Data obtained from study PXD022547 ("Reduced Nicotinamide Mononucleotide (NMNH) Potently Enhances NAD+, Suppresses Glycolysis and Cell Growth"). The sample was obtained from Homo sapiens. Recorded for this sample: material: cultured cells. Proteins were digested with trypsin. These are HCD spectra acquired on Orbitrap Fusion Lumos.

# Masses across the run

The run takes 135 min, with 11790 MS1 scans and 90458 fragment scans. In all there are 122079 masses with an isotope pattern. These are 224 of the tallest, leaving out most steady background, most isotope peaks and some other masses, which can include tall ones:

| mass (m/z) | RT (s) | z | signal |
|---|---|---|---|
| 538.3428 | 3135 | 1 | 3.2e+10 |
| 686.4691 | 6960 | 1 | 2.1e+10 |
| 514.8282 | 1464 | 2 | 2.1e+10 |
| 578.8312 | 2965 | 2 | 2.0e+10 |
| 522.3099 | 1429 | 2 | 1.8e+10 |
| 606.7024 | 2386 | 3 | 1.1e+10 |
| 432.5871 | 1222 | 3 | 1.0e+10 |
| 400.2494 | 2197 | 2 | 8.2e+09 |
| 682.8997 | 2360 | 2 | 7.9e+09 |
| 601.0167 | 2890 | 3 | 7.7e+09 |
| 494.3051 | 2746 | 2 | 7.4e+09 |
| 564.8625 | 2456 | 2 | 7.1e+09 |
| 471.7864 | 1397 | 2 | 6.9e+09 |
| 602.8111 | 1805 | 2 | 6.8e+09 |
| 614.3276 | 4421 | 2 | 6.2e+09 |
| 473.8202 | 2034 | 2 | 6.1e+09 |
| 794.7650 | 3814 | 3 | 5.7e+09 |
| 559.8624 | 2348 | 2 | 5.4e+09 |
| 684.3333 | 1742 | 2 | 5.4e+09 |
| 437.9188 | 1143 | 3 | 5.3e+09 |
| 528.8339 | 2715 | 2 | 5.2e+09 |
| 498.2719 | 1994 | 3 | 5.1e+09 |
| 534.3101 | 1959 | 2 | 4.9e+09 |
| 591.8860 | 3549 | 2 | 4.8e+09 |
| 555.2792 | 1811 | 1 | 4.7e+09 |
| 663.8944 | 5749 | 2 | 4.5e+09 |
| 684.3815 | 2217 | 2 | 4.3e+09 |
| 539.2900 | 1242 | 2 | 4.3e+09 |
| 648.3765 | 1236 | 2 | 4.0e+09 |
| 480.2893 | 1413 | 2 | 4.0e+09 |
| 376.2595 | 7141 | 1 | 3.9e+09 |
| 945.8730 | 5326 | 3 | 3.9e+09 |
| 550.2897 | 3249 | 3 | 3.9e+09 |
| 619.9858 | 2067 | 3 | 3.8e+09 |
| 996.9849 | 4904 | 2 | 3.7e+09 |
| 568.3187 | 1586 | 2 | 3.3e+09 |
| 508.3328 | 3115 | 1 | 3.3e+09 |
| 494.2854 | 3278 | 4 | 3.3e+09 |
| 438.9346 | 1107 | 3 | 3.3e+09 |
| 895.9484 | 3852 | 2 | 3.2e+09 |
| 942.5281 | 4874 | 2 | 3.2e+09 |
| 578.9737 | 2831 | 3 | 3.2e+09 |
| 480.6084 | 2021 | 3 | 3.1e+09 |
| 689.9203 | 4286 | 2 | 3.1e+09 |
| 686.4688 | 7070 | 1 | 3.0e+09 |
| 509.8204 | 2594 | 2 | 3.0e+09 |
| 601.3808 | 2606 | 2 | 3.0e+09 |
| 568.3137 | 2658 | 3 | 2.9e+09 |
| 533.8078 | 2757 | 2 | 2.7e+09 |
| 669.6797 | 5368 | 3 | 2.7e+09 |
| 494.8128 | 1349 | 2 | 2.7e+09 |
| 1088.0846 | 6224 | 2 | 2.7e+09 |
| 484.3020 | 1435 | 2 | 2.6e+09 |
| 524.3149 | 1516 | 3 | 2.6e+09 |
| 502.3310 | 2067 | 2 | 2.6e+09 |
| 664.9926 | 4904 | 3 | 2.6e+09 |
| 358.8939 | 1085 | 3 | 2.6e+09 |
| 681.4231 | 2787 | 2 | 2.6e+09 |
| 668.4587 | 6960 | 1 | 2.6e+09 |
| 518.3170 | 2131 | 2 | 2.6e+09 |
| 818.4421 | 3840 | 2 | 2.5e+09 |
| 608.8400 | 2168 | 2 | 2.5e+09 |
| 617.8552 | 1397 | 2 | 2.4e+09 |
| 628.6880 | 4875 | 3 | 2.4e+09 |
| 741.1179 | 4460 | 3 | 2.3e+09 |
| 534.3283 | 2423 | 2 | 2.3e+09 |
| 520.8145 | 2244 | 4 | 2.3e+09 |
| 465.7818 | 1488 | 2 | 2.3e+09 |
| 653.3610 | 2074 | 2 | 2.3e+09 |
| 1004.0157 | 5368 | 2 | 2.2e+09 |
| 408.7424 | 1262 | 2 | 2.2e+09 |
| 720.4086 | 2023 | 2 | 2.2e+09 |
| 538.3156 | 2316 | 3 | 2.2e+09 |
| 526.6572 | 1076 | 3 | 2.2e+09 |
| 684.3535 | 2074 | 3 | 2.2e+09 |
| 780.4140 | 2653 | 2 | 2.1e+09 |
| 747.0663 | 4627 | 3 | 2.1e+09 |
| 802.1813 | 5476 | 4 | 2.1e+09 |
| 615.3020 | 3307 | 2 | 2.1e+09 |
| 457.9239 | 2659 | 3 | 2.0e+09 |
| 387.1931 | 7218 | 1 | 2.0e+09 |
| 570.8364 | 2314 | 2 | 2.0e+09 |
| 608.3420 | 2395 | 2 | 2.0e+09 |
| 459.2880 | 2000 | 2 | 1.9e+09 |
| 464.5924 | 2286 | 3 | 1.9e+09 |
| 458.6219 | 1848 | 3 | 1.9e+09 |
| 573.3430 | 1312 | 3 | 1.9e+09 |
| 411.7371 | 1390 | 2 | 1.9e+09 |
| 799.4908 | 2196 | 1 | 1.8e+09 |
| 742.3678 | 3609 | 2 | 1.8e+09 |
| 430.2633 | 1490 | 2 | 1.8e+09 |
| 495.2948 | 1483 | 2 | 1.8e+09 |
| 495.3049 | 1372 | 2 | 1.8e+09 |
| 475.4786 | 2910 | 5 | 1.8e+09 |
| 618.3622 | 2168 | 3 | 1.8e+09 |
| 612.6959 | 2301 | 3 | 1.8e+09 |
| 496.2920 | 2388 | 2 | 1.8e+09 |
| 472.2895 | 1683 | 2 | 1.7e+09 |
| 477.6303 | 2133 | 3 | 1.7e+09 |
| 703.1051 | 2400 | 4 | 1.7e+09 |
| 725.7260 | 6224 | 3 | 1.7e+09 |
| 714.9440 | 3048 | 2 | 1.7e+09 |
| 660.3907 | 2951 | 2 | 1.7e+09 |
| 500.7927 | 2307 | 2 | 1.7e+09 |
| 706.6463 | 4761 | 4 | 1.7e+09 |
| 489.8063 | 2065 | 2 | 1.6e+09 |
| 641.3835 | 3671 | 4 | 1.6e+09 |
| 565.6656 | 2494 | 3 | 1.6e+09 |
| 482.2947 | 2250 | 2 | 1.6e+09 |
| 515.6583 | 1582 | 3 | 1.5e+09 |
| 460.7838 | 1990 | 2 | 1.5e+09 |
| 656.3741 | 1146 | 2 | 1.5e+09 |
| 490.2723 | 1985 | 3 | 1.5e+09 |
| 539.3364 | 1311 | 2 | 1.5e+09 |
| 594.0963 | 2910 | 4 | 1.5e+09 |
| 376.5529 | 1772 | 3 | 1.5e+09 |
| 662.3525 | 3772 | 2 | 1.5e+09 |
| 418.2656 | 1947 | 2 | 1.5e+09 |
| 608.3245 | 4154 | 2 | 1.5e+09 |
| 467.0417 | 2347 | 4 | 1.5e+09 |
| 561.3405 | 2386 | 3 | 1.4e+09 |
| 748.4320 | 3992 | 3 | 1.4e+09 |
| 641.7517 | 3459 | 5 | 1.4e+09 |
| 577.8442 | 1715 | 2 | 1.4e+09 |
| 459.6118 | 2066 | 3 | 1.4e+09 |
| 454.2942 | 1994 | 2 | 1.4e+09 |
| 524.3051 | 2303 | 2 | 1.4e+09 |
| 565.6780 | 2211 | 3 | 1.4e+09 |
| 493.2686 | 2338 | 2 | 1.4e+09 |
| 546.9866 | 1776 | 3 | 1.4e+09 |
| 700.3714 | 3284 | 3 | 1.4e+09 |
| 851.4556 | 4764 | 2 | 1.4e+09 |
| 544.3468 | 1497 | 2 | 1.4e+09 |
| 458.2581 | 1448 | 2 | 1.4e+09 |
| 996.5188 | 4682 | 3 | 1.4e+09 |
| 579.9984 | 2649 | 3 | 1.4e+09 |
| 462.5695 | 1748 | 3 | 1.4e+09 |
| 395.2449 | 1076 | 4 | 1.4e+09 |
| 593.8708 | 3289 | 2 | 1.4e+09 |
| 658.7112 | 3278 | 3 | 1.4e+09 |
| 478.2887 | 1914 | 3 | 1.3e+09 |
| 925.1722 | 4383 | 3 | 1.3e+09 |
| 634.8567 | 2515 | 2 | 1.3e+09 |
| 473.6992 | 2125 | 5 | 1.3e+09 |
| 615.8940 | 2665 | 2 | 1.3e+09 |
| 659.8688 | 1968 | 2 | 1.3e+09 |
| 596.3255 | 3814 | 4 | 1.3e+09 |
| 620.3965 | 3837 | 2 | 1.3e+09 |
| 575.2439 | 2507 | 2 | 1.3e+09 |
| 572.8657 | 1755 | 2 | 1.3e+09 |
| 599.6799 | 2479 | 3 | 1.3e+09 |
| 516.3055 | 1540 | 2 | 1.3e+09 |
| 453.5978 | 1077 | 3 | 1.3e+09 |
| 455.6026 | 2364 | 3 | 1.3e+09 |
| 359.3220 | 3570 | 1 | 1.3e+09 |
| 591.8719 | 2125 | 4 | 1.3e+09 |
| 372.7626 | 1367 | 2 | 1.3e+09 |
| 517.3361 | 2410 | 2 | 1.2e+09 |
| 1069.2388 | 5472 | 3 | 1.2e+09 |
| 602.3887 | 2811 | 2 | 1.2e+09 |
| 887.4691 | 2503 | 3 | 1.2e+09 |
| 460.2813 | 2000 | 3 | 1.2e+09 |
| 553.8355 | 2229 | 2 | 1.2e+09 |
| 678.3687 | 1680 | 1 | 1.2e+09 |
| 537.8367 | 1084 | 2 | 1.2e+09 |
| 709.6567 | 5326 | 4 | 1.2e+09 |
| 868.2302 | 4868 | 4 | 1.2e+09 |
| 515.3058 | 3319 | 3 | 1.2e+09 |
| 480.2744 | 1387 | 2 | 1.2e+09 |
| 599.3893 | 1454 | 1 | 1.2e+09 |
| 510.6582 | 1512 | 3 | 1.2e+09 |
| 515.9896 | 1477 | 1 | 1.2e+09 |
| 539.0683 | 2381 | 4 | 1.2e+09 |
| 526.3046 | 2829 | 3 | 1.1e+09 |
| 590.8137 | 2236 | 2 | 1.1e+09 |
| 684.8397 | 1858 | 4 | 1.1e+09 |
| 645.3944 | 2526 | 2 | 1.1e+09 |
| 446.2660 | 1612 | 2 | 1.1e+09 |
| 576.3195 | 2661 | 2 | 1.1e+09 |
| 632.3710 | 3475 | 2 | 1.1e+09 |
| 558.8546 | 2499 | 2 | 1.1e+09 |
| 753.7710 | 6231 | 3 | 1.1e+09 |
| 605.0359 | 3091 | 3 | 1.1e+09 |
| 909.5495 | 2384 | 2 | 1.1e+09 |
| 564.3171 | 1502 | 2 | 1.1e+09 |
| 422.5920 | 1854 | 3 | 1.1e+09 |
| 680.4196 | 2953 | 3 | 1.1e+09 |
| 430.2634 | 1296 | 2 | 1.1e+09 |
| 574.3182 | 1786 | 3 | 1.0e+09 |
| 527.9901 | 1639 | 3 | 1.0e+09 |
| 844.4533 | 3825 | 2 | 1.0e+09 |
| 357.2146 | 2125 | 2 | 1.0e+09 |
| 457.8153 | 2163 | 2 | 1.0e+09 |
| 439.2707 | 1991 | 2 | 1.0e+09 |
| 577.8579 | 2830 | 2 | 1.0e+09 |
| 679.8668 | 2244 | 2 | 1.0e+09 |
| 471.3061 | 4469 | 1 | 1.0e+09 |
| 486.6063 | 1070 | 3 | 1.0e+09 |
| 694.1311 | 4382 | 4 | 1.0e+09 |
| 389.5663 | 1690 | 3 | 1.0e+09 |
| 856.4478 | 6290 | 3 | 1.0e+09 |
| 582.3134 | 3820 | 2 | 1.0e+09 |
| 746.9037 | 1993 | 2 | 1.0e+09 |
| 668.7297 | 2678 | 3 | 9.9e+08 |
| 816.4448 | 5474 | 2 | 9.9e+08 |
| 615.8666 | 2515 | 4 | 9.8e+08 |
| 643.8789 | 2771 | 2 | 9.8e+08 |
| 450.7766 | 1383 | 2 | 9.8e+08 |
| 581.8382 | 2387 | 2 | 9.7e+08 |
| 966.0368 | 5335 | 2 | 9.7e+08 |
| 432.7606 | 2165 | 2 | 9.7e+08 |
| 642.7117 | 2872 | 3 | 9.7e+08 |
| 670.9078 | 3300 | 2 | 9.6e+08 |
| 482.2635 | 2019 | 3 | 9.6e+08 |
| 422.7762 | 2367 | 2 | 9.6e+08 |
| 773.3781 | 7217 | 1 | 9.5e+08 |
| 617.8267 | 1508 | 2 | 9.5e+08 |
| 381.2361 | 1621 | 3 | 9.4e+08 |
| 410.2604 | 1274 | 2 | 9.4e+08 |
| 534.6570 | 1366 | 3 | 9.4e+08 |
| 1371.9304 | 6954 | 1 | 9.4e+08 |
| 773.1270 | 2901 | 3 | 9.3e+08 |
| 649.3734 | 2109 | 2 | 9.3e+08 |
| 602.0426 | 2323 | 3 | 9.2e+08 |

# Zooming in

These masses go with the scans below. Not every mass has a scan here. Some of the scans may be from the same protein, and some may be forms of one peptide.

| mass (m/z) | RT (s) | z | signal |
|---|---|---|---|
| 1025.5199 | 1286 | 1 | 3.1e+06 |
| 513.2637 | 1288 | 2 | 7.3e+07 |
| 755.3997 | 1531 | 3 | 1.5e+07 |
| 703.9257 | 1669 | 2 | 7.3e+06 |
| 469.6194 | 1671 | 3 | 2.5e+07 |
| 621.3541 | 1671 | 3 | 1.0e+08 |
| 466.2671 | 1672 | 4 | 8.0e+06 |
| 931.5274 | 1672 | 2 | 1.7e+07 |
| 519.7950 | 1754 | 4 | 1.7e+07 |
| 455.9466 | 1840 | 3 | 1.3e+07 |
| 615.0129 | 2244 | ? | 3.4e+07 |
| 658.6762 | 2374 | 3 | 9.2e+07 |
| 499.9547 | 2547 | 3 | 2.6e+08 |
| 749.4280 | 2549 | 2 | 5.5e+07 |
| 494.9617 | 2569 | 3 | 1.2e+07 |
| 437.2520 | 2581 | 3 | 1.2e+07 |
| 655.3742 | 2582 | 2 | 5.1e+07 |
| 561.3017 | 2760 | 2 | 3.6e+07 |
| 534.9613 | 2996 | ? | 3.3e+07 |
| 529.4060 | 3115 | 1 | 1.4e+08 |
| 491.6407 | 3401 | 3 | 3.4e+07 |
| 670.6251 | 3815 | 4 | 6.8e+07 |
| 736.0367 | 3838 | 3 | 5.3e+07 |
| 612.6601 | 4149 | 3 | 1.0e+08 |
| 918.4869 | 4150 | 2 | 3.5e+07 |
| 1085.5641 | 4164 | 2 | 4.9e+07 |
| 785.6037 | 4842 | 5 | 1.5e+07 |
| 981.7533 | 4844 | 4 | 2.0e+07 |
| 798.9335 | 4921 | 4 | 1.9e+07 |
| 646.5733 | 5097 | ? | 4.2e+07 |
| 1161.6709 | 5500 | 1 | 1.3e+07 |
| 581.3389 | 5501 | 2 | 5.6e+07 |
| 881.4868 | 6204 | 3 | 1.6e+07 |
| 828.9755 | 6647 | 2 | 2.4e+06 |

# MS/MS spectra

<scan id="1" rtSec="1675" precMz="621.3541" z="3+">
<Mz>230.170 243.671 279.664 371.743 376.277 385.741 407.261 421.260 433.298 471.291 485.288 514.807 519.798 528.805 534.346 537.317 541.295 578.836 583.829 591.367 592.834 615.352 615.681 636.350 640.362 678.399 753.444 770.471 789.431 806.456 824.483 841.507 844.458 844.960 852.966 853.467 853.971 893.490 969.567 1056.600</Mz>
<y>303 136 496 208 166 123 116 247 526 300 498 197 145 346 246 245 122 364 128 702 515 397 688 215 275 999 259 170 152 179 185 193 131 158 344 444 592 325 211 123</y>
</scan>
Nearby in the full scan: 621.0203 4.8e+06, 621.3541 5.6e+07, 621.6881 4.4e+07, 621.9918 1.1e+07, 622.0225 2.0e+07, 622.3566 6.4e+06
Candidates:
* (tmt)-GRDVIAQSQSGTGK(tmt) (99%)
Source protein: Eukaryotic initiation factor 4A-III (EIF4A3, P38919)
Peak identities:
376.277 y1+
433.298 y2+
534.346 y3+
591.367 y4+
678.399 y5+
806.456 y6+
893.490 y7+
279.664 b3++
770.471 b5+
385.741 b5++
841.507 b6+
421.260 b6++
969.567 b7+
485.288 b7++
1056.600 b8+
528.805 b8++
592.834 b9++
636.350 b10++
789.431 y6-NH3+
541.295 b3-NH3+
640.362 b4-NH3+
753.444 b5-NH3+
824.483 b6-NH3+
519.798 b8-H2O++
583.829 b9-H2O++
615.352 prec-H2O+++
615.681 prec-NH3+++
230.170 cleaved tag

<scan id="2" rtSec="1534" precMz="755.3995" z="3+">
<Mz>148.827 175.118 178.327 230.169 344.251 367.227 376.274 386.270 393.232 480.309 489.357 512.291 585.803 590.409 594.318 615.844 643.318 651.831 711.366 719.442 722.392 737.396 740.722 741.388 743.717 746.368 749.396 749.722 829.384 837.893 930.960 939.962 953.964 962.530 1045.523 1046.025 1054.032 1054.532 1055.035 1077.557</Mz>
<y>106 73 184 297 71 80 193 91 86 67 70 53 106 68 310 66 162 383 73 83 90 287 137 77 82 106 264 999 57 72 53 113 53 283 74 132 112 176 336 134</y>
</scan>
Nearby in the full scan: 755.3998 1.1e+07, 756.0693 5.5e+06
Candidates:
* (tmt)-RGETSGRVDDNEETIK(tmt) (90%)
Source protein: Adenylate kinase isoenzyme 1 (AK1, P00568)
Peak identities:
376.274 y1+
489.357 y2+
590.409 y3+
719.442 y4+
962.530 y6+
1077.557 y7+
939.962 y15++
386.270 b1+
594.318 b9++
651.831 b10++
837.893 b13++
930.960 y15-H2O++
585.803 b9-NH3++
643.318 b10-NH3++
829.384 b13-NH3++
749.396 prec-H2O+++
749.722 prec-NH3+++
230.169 cleaved tag

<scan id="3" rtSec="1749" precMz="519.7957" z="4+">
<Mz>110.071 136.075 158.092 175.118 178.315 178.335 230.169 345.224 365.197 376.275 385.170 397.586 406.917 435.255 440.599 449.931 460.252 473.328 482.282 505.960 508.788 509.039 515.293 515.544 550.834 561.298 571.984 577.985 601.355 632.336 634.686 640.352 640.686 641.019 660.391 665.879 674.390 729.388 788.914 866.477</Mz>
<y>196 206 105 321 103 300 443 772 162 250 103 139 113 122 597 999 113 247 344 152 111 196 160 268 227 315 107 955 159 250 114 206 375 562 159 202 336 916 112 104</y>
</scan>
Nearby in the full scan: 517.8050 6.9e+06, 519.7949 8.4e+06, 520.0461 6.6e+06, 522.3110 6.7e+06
Candidates:
* (tmt)-RGGPYK(tmt)TEPATDLGR (99%)
Source protein: Lanosterol synthase (LSS, P48449)
Peak identities:
175.118 y1+
345.224 y3+
460.252 y4+
561.298 y5+
632.336 y6+
729.388 y7+
365.197 y7++
406.917 b7+++
674.390 b8++
449.931 b8+++
482.282 b9+++
505.960 b10+++
866.477 b12++
577.985 b12+++
634.686 b14+++
158.092 y1-NH3+
550.834 b6-NH3++
601.355 b7-NH3++
665.879 b8-NH3++
515.293 prec-H2O++++
385.170 PATD internal
136.075 immonium Y
230.169 cleaved tag
515.544 prec-H2O++++ M+1

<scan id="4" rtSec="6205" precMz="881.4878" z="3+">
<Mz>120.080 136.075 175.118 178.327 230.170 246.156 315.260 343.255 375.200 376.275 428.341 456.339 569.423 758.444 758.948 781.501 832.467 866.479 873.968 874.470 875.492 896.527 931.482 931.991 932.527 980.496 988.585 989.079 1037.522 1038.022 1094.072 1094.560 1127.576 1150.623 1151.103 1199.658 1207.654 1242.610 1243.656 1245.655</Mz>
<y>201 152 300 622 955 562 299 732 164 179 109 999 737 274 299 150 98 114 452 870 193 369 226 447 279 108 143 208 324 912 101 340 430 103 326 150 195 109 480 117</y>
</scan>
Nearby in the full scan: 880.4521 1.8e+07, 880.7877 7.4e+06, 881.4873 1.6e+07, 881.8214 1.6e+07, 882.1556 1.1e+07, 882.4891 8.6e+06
Candidates:
* (tmt)-LLLPDDFK(tmt)DFSLLYEEAR (99%)
Source protein: BTB/POZ domain-containing protein KCTD15 (KCTD15, Q96SI1)
Peak identities:
175.118 y1+
246.156 y2+
375.200 y3+
980.496 y8+
1127.576 y9+
1242.610 y10+
873.968 y12++
931.482 y13++
1037.522 y15++
1094.072 y16++
343.255 b1+
456.339 b2+
569.423 b3+
781.501 b5+
896.527 b6+
758.444 b9++
875.492 b11++
988.585 b13++
866.479 b11-H2O++
315.260 a1+
428.341 a2+
120.080 immonium F
136.075 immonium Y
230.170 cleaved tag
758.948 b9++ M+1
874.470 y12++ M+1
931.991 y13++ M+1
989.079 b13++ M+1

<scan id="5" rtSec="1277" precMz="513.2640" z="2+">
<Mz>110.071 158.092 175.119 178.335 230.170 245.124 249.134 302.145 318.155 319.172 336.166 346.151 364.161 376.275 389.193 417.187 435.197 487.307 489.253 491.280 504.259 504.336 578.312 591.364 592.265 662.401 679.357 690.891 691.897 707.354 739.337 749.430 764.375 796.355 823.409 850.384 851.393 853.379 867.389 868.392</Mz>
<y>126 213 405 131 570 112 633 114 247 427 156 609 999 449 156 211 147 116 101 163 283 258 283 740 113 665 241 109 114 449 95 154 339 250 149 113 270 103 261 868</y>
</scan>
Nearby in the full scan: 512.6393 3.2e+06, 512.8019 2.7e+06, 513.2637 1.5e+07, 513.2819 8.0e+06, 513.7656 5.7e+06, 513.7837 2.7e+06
Candidates:
* (tmt)-GFGSEGSR (99%)
Source protein: Isoform 2 of RNA-binding protein 8A (RBM8A, Q9Y5S9-2)
Peak identities:
175.119 y1+
319.172 y3+
592.265 y6+
739.337 y7+
491.280 b3+
578.312 b4+
707.354 b5+
764.375 b6+
158.092 y1-NH3+
245.124 y2-NH3+
302.145 y3-NH3+
679.357 a5+
504.259 prec-H2O++
230.170 cleaved tag

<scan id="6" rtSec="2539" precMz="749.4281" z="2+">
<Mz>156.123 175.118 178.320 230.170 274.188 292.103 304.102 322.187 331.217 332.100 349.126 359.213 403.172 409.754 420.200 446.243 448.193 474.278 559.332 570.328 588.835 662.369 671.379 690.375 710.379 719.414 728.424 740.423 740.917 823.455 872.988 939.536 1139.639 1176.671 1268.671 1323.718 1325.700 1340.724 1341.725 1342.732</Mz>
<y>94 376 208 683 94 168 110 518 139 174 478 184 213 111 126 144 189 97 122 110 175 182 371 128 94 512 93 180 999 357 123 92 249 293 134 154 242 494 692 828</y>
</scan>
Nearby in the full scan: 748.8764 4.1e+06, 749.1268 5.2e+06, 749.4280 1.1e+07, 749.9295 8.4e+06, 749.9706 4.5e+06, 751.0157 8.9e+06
Candidates:
* (tmt)-ESIMK(tmt)EFR (99%)
Source protein: Eukaryotic initiation factor 4A-III (EIF4A3, P38919)
Peak identities:
175.118 y1+
322.187 y2+
939.536 y5+
1139.639 y7+
570.328 y7++
359.213 b1+
446.243 b2+
559.332 b3+
690.375 b4+
1176.671 b6+
588.835 b6++
1323.718 b7+
662.369 b7++
331.217 a1+
740.423 prec-H2O++
740.917 prec-NH3++
230.170 cleaved tag

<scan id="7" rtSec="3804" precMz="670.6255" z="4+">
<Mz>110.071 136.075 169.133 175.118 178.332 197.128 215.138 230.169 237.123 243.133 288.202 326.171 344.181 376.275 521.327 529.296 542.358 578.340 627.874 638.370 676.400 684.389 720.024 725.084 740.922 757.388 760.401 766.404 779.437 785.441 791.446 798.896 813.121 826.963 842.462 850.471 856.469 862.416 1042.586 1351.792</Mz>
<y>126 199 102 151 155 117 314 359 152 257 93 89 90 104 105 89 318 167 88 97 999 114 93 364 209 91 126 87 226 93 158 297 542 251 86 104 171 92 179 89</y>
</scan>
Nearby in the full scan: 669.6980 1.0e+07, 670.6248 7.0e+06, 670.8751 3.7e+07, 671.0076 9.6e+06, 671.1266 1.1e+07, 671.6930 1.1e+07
Candidates:
* LETYYK(tmt)ATEPVIAFYEK(tmt)R (99%)
Source protein: Adenylate kinase isoenzyme 1 (AK1, P00568)
Peak identities:
175.118 y1+
1042.586 y6+
578.340 y7++
627.874 y8++
1351.792 y9+
676.400 y9++
740.922 y10++
791.446 y11++
826.963 y12++
725.084 y14+++
779.437 y15+++
813.121 y16+++
243.133 b2+
344.181 b3+
326.171 b3-H2O+
215.138 a2+
169.133 PV-CO internal
197.128 PV internal
521.327 YK(tmt) internal
684.389 YYK(tmt) internal
785.441 TYYK(tmt) internal
136.075 immonium Y
230.169 cleaved tag

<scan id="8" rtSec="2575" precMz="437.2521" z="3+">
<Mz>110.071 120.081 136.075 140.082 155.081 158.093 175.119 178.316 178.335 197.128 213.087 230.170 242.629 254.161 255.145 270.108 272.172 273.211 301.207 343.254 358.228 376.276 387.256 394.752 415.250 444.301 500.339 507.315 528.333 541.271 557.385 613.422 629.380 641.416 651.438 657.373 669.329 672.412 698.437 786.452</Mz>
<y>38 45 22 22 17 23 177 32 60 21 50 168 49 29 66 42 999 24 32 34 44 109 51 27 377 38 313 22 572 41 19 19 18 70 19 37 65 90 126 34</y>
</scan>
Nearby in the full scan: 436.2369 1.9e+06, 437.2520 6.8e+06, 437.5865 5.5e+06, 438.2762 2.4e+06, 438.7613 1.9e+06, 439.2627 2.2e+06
Candidates:
* (tmt)-AGGLLGAGPDPR (99%)
Source protein: Decreased expression in renal and prostate cancer protein (DERPC, P0CG12)
Peak identities:
175.119 y1+
272.172 y2+
242.629 y4++
541.271 y5+
669.329 y7+
301.207 b1+
358.228 b2+
415.250 b3+
528.333 b4+
641.416 b5+
698.437 b6+
158.093 y1-NH3+
254.161 y2-H2O+
255.145 y2-NH3+
273.211 a1+
387.256 a3+
500.339 a4+
613.422 a5+
155.081 GP internal
213.087 PD internal
270.108 GPD internal
230.170 cleaved tag

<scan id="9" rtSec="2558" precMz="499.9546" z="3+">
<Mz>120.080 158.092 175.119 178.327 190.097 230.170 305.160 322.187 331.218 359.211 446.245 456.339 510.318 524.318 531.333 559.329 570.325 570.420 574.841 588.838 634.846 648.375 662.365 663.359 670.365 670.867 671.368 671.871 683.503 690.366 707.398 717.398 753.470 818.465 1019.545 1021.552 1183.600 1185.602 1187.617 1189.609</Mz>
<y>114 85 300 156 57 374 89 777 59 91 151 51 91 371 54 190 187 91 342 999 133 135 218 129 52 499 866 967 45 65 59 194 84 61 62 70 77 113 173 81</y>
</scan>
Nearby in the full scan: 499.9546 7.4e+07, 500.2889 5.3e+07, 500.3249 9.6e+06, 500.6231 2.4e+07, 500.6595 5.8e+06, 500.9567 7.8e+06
The same neutral mass as scan 6, at another charge and at about the same time. Shared peaks include that scan's b2+, b3+, b4+, b6++, b7++, y1+, y2+ and y7++.
Candidates:
* (tmt)-ESIMK(tmt)EFR (99%)
Source protein: Eukaryotic initiation factor 4A-III (EIF4A3, P38919)
Peak identities:
175.119 y1+
322.187 y2+
570.325 y7++
359.211 b1+
446.245 b2+
559.329 b3+
690.366 b4+
524.318 b5++
588.838 b6++
662.365 b7++
158.092 y1-NH3+
305.160 y2-NH3+
331.218 a1+
531.333 a3+
120.080 immonium F
230.170 cleaved tag

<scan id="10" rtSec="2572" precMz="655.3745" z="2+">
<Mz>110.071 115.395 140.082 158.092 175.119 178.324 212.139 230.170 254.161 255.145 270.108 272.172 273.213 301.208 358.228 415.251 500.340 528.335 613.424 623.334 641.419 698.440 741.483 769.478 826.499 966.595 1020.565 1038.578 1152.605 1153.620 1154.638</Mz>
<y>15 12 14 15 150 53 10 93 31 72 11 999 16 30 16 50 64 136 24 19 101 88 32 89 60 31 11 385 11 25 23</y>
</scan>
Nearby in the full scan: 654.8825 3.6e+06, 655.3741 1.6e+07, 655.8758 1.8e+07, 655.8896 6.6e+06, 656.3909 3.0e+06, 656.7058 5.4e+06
The same neutral mass as scan 8, in a different charge state and at about the same time. Recurring here: scan 8's b1+, b2+, b3+, b4+, b5+, b6+, y1+ and y2+.
Candidates:
* (tmt)-AGGLLGAGPDPR (99%)
Source protein: Decreased expression in renal and prostate cancer protein (DERPC, P0CG12)
Peak identities:
175.119 y1+
272.172 y2+
301.208 b1+
358.228 b2+
415.251 b3+
528.335 b4+
641.419 b5+
698.440 b6+
769.478 b7+
826.499 b8+
1038.578 b10+
158.092 y1-NH3+
254.161 y2-H2O+
255.145 y2-NH3+
1020.565 b10-H2O+
273.213 a1+
500.340 a4+
613.424 a5+
741.483 a7+
270.108 GPD internal
230.170 cleaved tag

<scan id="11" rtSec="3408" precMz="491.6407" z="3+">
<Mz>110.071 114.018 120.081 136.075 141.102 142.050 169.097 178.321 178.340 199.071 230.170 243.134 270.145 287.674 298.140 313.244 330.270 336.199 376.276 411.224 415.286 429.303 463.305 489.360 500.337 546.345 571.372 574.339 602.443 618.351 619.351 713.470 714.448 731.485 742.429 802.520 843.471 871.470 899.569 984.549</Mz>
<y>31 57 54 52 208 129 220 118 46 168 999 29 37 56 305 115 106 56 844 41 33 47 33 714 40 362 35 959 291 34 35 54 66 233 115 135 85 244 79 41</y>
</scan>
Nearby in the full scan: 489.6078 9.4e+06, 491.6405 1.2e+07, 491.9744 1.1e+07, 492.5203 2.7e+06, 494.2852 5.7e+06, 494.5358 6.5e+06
Candidates:
* (tmt)-AQLEAELLK(tmt) (65%)
* (tmt)-AQLEALELK(tmt) (10%)
The peaks leave doubt about the order of one residue pair.
Peak identities, taking the likeliest candidate:
376.276 y1+
489.360 y2+
602.443 y3+
731.485 y4+
802.520 y5+
742.429 b5+
871.470 b6+
984.549 b7+
713.470 y4-H2O+
843.471 a6+
230.170 cleaved tag

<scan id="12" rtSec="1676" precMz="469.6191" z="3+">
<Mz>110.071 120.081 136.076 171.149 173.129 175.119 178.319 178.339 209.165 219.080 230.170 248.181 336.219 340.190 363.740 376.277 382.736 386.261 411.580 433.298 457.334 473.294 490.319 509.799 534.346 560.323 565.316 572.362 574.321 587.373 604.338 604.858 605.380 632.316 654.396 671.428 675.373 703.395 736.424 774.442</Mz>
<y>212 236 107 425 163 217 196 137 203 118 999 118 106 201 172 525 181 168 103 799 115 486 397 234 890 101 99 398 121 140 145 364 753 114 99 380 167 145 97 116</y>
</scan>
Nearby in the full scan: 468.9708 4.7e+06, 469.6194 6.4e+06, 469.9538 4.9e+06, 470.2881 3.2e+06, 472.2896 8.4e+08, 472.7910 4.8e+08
Candidates:
* VVK(tmt)DMATGK(tmt) (99%)
Source protein: Cytotoxic granule associated RNA binding protein TIA1 (TIA1, P31483) (or a close relative)
Peak identities:
376.277 y1+
433.298 y2+
534.346 y3+
605.380 y4+
736.424 y5+
604.858 y7++
654.396 y8++
671.428 b4+
336.219 b4++
587.373 y4-H2O+
171.149 a2+
457.334 VK(tmt) internal
473.294 K(tmt)D internal
572.362 VK(tmt)D internal
604.338 K(tmt)DM internal
675.373 K(tmt)DMA internal
230.170 cleaved tag

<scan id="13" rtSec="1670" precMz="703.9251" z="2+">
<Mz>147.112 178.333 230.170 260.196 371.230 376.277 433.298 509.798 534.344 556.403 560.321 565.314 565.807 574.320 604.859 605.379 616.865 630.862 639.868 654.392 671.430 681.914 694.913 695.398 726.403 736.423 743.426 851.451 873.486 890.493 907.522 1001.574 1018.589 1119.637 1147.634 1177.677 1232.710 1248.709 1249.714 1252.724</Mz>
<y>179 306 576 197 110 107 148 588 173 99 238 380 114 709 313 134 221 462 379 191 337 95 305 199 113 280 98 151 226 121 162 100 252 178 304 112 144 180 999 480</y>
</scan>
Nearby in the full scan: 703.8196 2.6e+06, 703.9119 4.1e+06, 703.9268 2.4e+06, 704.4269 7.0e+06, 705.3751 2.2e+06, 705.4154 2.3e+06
The same neutral mass as scan 12, in a different charge state and at about the same time. Shared peaks include that scan's b4+, y1+, y2+, y3+, y4+, y5+, y7++ and y8++.
Candidates:
* VVK(tmt)DMATGK(tmt) (99%)
Source protein: Cytotoxic granule associated RNA binding protein TIA1 (TIA1, P31483) (or a close relative)
Peak identities:
376.277 y1+
433.298 y2+
534.344 y3+
605.379 y4+
736.423 y5+
851.451 y6+
604.859 y7++
654.392 y8++
556.403 b3+
671.430 b4+
230.170 cleaved tag

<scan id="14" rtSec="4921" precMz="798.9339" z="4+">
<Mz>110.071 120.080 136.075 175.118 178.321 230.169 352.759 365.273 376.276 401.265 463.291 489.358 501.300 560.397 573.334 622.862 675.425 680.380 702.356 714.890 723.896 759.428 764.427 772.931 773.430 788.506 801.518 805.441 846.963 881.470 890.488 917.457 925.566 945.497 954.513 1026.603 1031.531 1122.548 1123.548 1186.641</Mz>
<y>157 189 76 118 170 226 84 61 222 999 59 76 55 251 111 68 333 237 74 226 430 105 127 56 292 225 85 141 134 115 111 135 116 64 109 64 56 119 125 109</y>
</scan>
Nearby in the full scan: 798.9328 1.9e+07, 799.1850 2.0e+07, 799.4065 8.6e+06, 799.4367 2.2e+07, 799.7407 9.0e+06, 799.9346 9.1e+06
Candidates:
* (tmt)-K(tmt)VN(deam)AEGSVDSVFSQVC(cam)THLDALK(tmt) (98%)
Source protein: Adenylate kinase isoenzyme 1 (AK1, P00568)
Peak identities:
376.276 y1+
489.358 y2+
560.397 y3+
675.425 y4+
788.506 y5+
925.566 y6+
463.291 y6++
1026.603 y7+
1186.641 y8+
801.518 b3+
401.265 b3++
501.300 b5++
573.334 b7++
622.862 b8++
680.380 b9++
723.896 b10++
773.430 b11++
846.963 b12++
890.488 b13++
954.513 b14++
714.890 b10-H2O++
764.427 b11-H2O++
881.470 b13-H2O++
945.497 b14-H2O++
110.071 immonium H
120.080 immonium F
230.169 cleaved tag

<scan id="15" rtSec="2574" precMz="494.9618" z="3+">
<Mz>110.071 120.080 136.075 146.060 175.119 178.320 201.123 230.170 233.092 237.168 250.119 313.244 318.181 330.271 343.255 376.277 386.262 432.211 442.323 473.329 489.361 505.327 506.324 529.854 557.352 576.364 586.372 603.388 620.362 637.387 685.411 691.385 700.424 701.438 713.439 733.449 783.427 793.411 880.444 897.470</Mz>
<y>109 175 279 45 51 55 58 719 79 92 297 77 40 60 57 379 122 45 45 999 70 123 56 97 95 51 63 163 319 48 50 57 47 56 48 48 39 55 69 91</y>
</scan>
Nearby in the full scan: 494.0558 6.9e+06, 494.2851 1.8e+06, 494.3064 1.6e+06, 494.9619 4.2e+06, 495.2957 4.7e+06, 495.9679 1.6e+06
Candidates:
* NYFK(tmt)DLPK(tmt) (99%)
Source protein: Lanosterol synthase (LSS, P48449)
Peak identities:
376.277 y1+
473.329 y2+
237.168 y2++
701.438 y4+
529.854 y5++
603.388 y6++
897.470 b5+
880.444 b5-NH3+
250.119 a2+
620.362 FK(tmt)D internal
733.449 FK(tmt)DL internal
783.427 YFK(tmt)D internal
120.080 immonium F
136.075 immonium Y
230.170 cleaved tag

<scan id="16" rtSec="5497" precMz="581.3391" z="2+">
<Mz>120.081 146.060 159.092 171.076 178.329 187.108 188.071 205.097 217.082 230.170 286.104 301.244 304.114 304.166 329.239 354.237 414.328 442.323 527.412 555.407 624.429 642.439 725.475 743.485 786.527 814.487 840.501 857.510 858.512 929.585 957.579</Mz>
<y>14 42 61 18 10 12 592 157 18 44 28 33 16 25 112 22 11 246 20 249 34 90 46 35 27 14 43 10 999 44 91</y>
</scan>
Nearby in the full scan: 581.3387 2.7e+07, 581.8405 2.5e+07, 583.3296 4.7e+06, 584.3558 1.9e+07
Candidates:
* (tmt)-VLISTDVW (99%)
Source protein: Eukaryotic initiation factor 4A-III (EIF4A3, P38919)
Peak identities:
205.097 y1+
304.166 y2+
329.239 b1+
442.323 b2+
555.407 b3+
642.439 b4+
743.485 b5+
858.512 b6+
957.579 b7+
624.429 b4-H2O+
725.475 b5-H2O+
840.501 b6-H2O+
301.244 a1+
414.328 a2+
527.412 a3+
929.585 a7+
217.082 TD internal
286.104 STD-H2O internal
304.114 STD internal
159.092 immonium W
230.170 cleaved tag

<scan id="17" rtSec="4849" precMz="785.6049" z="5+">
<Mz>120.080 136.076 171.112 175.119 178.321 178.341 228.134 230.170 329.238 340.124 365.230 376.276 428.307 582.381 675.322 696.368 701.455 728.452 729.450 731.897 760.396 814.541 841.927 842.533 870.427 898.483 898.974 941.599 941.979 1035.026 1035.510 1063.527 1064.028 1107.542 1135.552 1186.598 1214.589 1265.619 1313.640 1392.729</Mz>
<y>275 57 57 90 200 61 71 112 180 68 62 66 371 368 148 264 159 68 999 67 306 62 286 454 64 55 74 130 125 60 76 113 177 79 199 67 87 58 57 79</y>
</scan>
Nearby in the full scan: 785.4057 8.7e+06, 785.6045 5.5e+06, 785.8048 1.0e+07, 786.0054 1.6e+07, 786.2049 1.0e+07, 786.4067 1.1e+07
Candidates:
* (tmt)-VVPGFIVQGGDPTGTGSGGESIYGAPFK(tmt)DEFHSR (99%)
Source protein: Spliceosome-associated protein CWC27 homolog (CWC27, Q6UX04)
Peak identities:
175.119 y1+
675.322 y5+
696.368 y9++
760.396 y11++
841.927 y12++
941.979 y14++
1035.026 y16++
1063.527 y17++
1135.552 y19++
1214.589 y21++
1313.640 y23++
329.238 b1+
428.307 b2+
582.381 b4+
729.450 b5+
842.533 b6+
941.599 b7+
701.455 a5+
814.541 a6+
228.134 VQ internal
120.080 immonium F
136.076 immonium Y
230.170 cleaved tag
1064.028 y17++ M+1

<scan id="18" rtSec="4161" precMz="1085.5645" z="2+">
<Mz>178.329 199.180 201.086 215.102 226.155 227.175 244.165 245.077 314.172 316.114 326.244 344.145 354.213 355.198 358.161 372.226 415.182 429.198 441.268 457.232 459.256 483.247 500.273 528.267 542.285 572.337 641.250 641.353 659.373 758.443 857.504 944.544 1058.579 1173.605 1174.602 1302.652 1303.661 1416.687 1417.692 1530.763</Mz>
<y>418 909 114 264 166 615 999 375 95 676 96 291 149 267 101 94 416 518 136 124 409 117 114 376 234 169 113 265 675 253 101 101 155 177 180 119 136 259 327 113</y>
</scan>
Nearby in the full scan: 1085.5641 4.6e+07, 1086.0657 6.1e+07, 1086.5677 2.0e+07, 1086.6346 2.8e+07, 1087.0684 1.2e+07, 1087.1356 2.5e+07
Candidates: unidentified

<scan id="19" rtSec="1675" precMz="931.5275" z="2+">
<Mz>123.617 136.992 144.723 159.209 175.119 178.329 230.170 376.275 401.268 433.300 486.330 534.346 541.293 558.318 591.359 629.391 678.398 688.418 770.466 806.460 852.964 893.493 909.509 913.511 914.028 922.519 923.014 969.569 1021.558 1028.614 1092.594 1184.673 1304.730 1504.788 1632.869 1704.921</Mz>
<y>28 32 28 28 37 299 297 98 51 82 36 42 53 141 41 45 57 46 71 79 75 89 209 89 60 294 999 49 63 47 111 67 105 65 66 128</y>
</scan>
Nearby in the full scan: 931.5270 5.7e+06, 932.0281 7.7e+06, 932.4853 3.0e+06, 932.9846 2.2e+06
Same neutral mass as scan 1, in a different charge state and at about the same time. Recurring here: scan 1's b7+, y1+, y2+, y3+, y4+, y5+, y6+ and y7+.
Candidates:
* (tmt)-GRDVIAQSQSGTGK(tmt) (99%)
Source protein: Eukaryotic initiation factor 4A-III (EIF4A3, P38919)
Peak identities:
376.275 y1+
433.300 y2+
534.346 y3+
591.359 y4+
678.398 y5+
806.460 y6+
893.493 y7+
1021.558 y8+
1092.594 y9+
1304.730 y11+
558.318 b3+
770.466 b5+
969.569 b7+
1184.673 b9+
541.293 b3-NH3+
922.519 prec-H2O++
923.014 prec-NH3++
230.170 cleaved tag

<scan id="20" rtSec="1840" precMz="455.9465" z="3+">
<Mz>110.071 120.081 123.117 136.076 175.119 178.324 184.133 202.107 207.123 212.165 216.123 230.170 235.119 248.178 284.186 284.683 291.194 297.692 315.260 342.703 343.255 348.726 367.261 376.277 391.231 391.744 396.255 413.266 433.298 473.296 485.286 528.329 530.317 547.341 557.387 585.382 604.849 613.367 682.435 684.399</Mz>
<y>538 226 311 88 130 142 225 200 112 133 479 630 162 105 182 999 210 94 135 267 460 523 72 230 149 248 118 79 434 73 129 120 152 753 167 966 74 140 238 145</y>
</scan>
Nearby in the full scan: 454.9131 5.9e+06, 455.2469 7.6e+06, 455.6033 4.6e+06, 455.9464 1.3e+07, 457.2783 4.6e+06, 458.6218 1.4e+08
Candidates:
* (tmt)-ILEPHNGK(tmt) (99%)
Source protein: Tyrosine-protein phosphatase non-receptor type 1 (PTPN1, P18031)
Peak identities:
376.277 y1+
433.298 y2+
547.341 y3+
684.399 y4+
342.703 y4++
391.231 y5++
343.255 b1+
585.382 b3+
682.435 b4+
530.317 y3-NH3+
315.260 a1+
557.387 a3+
207.123 PH-CO internal
235.119 PH internal
110.071 immonium H
230.170 cleaved tag

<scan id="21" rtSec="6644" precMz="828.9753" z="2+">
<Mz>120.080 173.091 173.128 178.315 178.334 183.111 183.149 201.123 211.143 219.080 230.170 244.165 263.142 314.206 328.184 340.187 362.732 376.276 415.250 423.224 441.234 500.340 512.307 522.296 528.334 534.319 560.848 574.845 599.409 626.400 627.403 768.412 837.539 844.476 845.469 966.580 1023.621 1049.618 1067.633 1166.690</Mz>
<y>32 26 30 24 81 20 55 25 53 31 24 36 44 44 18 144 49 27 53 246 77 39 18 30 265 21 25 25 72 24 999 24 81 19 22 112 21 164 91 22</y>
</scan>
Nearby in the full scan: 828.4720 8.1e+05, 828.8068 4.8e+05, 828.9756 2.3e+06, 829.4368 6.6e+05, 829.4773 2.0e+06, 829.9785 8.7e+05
Candidates:
* (tmt)-GQLVPLETVLDML (99%)
Source protein: Adenylate kinase isoenzyme 1 (AK1, P00568)
Peak identities:
263.142 y2+
415.250 b2+
528.334 b3+
627.403 b4+
837.539 b6+
966.580 b7+
1067.633 b8+
1166.690 b9+
1049.618 b8-H2O+
500.340 a3+
599.409 a4+
173.128 TV-CO internal
183.111 TV-H2O internal
183.149 PL-CO internal
201.123 TV internal
211.143 PL internal
314.206 TVL internal
328.184 VLD internal
340.187 PLE internal
441.234 PLET internal
230.170 cleaved tag

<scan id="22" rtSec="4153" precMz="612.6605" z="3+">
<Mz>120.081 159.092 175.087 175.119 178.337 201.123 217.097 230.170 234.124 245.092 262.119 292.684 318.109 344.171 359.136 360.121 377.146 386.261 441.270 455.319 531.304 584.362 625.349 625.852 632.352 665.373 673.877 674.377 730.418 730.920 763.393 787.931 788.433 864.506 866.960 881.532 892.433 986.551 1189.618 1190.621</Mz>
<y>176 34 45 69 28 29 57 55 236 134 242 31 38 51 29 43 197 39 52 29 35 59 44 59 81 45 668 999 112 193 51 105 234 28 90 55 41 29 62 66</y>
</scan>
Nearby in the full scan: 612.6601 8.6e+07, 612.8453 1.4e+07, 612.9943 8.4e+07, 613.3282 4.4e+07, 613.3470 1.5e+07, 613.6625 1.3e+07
Candidates:
* NFDIPK(tmt)EMTGIWR (99%)
Source protein: Chloride intracellular channel protein 4 (CLIC4, Q9Y696)
Peak identities:
175.119 y1+
531.304 y4+
632.352 y5+
763.393 y6+
892.433 y7+
625.349 y8++
673.877 y9++
730.418 y10++
787.931 y11++
262.119 b2+
377.146 b3+
344.171 y2-NH3+
245.092 b2-NH3+
359.136 b3-H2O+
360.121 b3-NH3+
234.124 a2+
455.319 PK(tmt) internal
584.362 PK(tmt)E internal
120.081 immonium F
159.092 immonium W
230.170 cleaved tag
625.852 y8++ M+1
674.377 y9++ M+1
730.920 y10++ M+1

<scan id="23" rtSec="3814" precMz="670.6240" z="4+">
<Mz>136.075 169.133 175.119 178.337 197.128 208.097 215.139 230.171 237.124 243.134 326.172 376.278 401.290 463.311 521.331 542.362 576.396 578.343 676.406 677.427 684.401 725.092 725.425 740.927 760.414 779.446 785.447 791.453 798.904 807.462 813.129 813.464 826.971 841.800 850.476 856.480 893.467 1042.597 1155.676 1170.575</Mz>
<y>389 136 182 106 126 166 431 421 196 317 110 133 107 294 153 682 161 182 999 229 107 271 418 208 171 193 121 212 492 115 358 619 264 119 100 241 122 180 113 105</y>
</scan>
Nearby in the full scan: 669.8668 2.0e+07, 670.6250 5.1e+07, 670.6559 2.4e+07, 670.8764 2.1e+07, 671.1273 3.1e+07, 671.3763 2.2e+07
Same precursor as scan 7 and at about the same time. Recurring here: scan 7's y7++, y9++, y10++, y11++, y12++, y14+++, y15+++ and y16+++.
Candidates:
* LETYYK(tmt)ATEPVIAFYEK(tmt)R (99%)
Source protein: Adenylate kinase isoenzyme 1 (AK1, P00568)
Peak identities:
175.119 y1+
1042.597 y6+
1155.676 y7+
578.343 y7++
676.406 y9++
740.927 y10++
791.453 y11++
826.971 y12++
725.092 y14+++
779.446 y15+++
813.129 y16+++
243.134 b2+
807.462 y4-NH3+
326.172 b3-H2O+
215.139 a2+
169.133 PV-CO internal
197.128 PV internal
521.331 YK(tmt) internal
684.401 YYK(tmt) internal
785.447 TYYK(tmt) internal
136.075 immonium Y
230.171 cleaved tag
725.425 y14+++ M+1
813.464 y16+++ M+1

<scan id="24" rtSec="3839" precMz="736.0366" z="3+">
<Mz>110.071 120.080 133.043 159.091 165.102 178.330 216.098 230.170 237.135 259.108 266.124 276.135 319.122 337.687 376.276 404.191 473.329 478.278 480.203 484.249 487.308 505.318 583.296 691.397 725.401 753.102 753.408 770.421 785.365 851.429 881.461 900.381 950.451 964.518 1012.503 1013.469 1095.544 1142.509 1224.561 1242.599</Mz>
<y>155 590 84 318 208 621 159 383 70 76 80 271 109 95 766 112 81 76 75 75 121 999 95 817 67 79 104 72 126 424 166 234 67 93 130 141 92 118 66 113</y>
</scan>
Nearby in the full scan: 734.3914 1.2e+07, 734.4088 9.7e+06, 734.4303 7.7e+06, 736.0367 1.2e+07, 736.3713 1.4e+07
Candidates:
* FQQLVHQMTELC(cam)WEK(tmt) (99%)
Source protein: Mitochondrial import inner membrane translocase subunit Tim8 A (TIMM8A, O60220)
Peak identities:
376.276 y1+
505.318 y2+
691.397 y3+
851.429 y4+
964.518 y5+
276.135 b2+
404.191 b3+
753.408 b6+
881.461 b7+
1012.503 b8+
1242.599 b10+
487.308 y2-H2O+
337.687 y3-NH3++
259.108 b2-NH3+
1095.544 b9-H2O+
237.135 VH internal
266.124 HQ internal
478.278 QLVH internal
110.071 immonium H
120.080 immonium F
133.043 immonium C(cam)
159.091 immonium W
230.170 cleaved tag

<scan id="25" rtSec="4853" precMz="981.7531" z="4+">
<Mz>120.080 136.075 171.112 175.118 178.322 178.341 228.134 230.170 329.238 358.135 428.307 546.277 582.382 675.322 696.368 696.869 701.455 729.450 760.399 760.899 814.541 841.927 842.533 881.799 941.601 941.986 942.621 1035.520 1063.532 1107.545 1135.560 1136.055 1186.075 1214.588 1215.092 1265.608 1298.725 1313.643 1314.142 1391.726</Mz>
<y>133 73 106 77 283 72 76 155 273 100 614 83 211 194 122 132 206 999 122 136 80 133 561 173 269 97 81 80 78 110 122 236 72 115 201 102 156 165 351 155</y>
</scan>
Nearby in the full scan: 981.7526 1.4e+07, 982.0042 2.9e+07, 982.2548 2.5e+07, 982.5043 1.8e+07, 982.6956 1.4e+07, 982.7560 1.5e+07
Same neutral mass as scan 17, in a different charge state and at about the same time. Shared peaks include scan 17's y9++, y11++, y12++, y14++, y17++, y19++, y21++ and y23++.
Candidates:
* (tmt)-VVPGFIVQGGDPTGTGSGGESIYGAPFK(tmt)DEFHSR (99%)
Source protein: Spliceosome-associated protein CWC27 homolog (CWC27, Q6UX04)
Peak identities:
175.118 y1+
546.277 y4+
675.322 y5+
1391.726 y9+
696.368 y9++
760.399 y11++
841.927 y12++
941.986 y14++
1063.532 y17++
1135.560 y19++
1186.075 y20++
1214.588 y21++
1313.643 y23++
329.238 b1+
428.307 b2+
582.382 b4+
729.450 b5+
842.533 b6+
941.601 b7+
1298.725 b11+
701.455 a5+
814.541 a6+
228.134 VQ internal
358.135 QGGD internal
120.080 immonium F
136.075 immonium Y
230.170 cleaved tag
696.869 y9++ M+1
760.899 y11++ M+1
1136.055 y19++ M+1
1215.092 y21++ M+1
1314.142 y23++ M+1

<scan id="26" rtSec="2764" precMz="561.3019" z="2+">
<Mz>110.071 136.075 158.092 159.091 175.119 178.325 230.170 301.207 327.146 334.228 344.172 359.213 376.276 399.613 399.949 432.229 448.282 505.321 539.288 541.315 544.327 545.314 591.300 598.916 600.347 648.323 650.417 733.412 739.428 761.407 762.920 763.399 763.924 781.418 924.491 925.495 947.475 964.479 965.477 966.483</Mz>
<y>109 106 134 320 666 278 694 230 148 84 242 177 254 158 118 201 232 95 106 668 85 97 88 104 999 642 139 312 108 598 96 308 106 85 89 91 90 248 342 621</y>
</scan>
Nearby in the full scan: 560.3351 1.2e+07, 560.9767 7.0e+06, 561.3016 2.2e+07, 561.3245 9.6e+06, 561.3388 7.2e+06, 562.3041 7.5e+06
Candidates:
* (tmt)-EMTGIWR (50%)
* (tmt)-EMTGLWR (50%)
Leucine and isoleucine cannot be told apart here.
Source protein: Chloride intracellular channel protein 4 (CLIC4, Q9Y696) (or a close relative)
Peak identities, taking the likeliest candidate:
175.119 y1+
763.399 y6+
359.213 b1+
591.300 b3+
648.323 b4+
761.407 b5+
947.475 b6+
158.092 y1-NH3+
344.172 y2-NH3+
733.412 a5+
159.091 immonium W
230.170 cleaved tag

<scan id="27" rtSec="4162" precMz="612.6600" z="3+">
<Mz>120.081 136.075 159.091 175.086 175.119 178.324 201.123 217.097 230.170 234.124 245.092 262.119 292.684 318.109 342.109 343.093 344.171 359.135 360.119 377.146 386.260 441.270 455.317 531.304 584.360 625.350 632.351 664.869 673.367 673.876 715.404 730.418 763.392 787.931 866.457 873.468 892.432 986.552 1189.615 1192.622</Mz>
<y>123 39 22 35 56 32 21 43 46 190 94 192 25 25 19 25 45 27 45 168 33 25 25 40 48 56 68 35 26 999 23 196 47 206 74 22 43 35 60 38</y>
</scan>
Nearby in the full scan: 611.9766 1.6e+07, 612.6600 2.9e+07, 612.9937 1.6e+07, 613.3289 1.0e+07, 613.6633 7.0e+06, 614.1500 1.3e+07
The same precursor as scan 22 and at about the same time. The peaks in common include scan 22's y4+, y5+, y6+, y7+, y8++, y9++, y10++ and y11++.
Candidates:
* NFDIPK(tmt)EMTGIWR (99%)
Source protein: Chloride intracellular channel protein 4 (CLIC4, Q9Y696)
Peak identities:
175.119 y1+
531.304 y4+
632.351 y5+
763.392 y6+
892.432 y7+
625.350 y8++
673.876 y9++
730.418 y10++
787.931 y11++
262.119 b2+
377.146 b3+
344.171 y2-NH3+
664.869 y9-H2O++
245.092 b2-NH3+
359.135 b3-H2O+
360.119 b3-NH3+
234.124 a2+
455.317 PK(tmt) internal
584.360 PK(tmt)E internal
715.404 PK(tmt)EM internal
873.468 PK(tmt)EMTG internal
120.081 immonium F
159.091 immonium W
230.170 cleaved tag

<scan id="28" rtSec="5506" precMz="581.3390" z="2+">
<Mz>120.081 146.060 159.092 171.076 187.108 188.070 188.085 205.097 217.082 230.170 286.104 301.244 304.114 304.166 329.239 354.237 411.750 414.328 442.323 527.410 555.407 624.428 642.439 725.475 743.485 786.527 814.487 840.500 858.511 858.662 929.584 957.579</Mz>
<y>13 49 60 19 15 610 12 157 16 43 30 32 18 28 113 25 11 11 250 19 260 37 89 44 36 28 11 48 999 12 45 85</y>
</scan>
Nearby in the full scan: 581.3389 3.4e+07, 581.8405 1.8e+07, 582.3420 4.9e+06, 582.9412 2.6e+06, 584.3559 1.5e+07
Same precursor as scan 16 and at about the same time. Shared peaks include that scan's b2+, b3+, b4+, b5+, b6+, b7+, y1+ and y2+.
Candidates:
* (tmt)-VLISTDVW (99%)
Source protein: Eukaryotic initiation factor 4A-III (EIF4A3, P38919)
Peak identities:
205.097 y1+
304.166 y2+
329.239 b1+
442.323 b2+
555.407 b3+
642.439 b4+
743.485 b5+
858.511 b6+
957.579 b7+
624.428 b4-H2O+
725.475 b5-H2O+
840.500 b6-H2O+
301.244 a1+
414.328 a2+
527.410 a3+
929.584 a7+
217.082 TD internal
286.104 STD-H2O internal
304.114 STD internal
159.092 immonium W
230.170 cleaved tag

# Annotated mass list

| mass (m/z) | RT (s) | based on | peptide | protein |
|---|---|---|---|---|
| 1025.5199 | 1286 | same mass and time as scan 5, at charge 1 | (tmt)-GFGSEGSR | RBM8A |
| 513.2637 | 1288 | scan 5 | (tmt)-GFGSEGSR | RBM8A |
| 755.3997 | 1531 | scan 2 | (tmt)-RGETSGRVDDNEETIK(tmt) | AK1 |
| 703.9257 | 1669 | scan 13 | VVK(tmt)DMATGK(tmt) | TIA1 (or a close relative) |
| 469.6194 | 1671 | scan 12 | VVK(tmt)DMATGK(tmt) | TIA1 (or a close relative) |
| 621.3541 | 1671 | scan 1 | (tmt)-GRDVIAQSQSGTGK(tmt) | EIF4A3 |
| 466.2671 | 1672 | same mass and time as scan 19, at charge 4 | (tmt)-GRDVIAQSQSGTGK(tmt) | EIF4A3 |
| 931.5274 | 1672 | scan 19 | (tmt)-GRDVIAQSQSGTGK(tmt) | EIF4A3 |
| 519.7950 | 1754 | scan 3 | (tmt)-RGGPYK(tmt)TEPATDLGR | LSS |
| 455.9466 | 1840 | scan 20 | (tmt)-ILEPHNGK(tmt) | PTPN1 |
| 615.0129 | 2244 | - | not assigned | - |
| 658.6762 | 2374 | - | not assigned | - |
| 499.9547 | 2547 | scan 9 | (tmt)-ESIMK(tmt)EFR | EIF4A3 |
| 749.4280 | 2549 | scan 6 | (tmt)-ESIMK(tmt)EFR | EIF4A3 |
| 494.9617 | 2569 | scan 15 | NYFK(tmt)DLPK(tmt) | LSS |
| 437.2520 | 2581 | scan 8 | (tmt)-AGGLLGAGPDPR | DERPC |
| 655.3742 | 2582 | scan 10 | (tmt)-AGGLLGAGPDPR | DERPC |
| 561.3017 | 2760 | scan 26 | (tmt)-EMTGIWR (I or L uncertain) | CLIC4 (or a close relative) |
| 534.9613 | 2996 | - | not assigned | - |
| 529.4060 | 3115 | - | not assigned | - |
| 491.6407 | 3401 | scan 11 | (tmt)-AQLEAELLK(tmt) (uncertain) | - |
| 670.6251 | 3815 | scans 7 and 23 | LETYYK(tmt)ATEPVIAFYEK(tmt)R | AK1 |
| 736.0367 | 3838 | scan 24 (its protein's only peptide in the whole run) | FQQLVHQMTELC(cam)WEK(tmt) | TIMM8A (rests on one peptide) |
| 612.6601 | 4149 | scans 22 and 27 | NFDIPK(tmt)EMTGIWR | CLIC4 |
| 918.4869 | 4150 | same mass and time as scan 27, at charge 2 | NFDIPK(tmt)EMTGIWR | CLIC4 |
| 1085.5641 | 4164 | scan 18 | not assigned | - |
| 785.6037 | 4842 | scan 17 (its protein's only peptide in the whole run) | (tmt)-VVPGFIVQGGDPTGTGSGGESIYGAPFK(tmt)DEFHSR | CWC27 (rests on one peptide) |
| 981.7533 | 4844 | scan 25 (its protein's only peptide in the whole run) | (tmt)-VVPGFIVQGGDPTGTGSGGESIYGAPFK(tmt)DEFHSR | CWC27 (rests on one peptide) |
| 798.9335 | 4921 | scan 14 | (tmt)-K(tmt)VN(deam)AEGSVDSVFSQVC(cam)THLDALK(tmt) | AK1 |
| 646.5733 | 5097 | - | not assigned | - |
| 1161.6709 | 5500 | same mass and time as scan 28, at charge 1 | (tmt)-VLISTDVW | EIF4A3 |
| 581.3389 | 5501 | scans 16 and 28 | (tmt)-VLISTDVW | EIF4A3 |
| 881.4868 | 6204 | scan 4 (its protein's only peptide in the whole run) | (tmt)-LLLPDDFK(tmt)DFSLLYEEAR | KCTD15 (rests on one peptide) |
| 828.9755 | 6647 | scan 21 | (tmt)-GQLVPLETVLDML | AK1 |

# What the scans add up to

- Scans 1, 6, 9, 16, 19 and 28: 3 peptides of Eukaryotic initiation factor 4A-III (EIF4A3, P38919). These scans cover residues 75-88, 317-324 and 330-337 of its 411 residues.
- Scans 2, 7, 14, 21 and 23: 4 peptides of Adenylate kinase isoenzyme 1 (AK1, P00568). These scans cover residues 64-76, 132-147, 150-167 and 172-194 of its 194 residues.
- Scans 3 and 15: 2 peptides of Lanosterol synthase (LSS, P48449). These scans cover residues 10-24 and 62-69 of its 732 residues.
- Scans 22, 26 and 27: 2 peptides of Chloride intracellular channel protein 4 (CLIC4, Q9Y696). These scans cover residues 207-219 of its 253 residues. 1 of the peptides could also come from a close relative.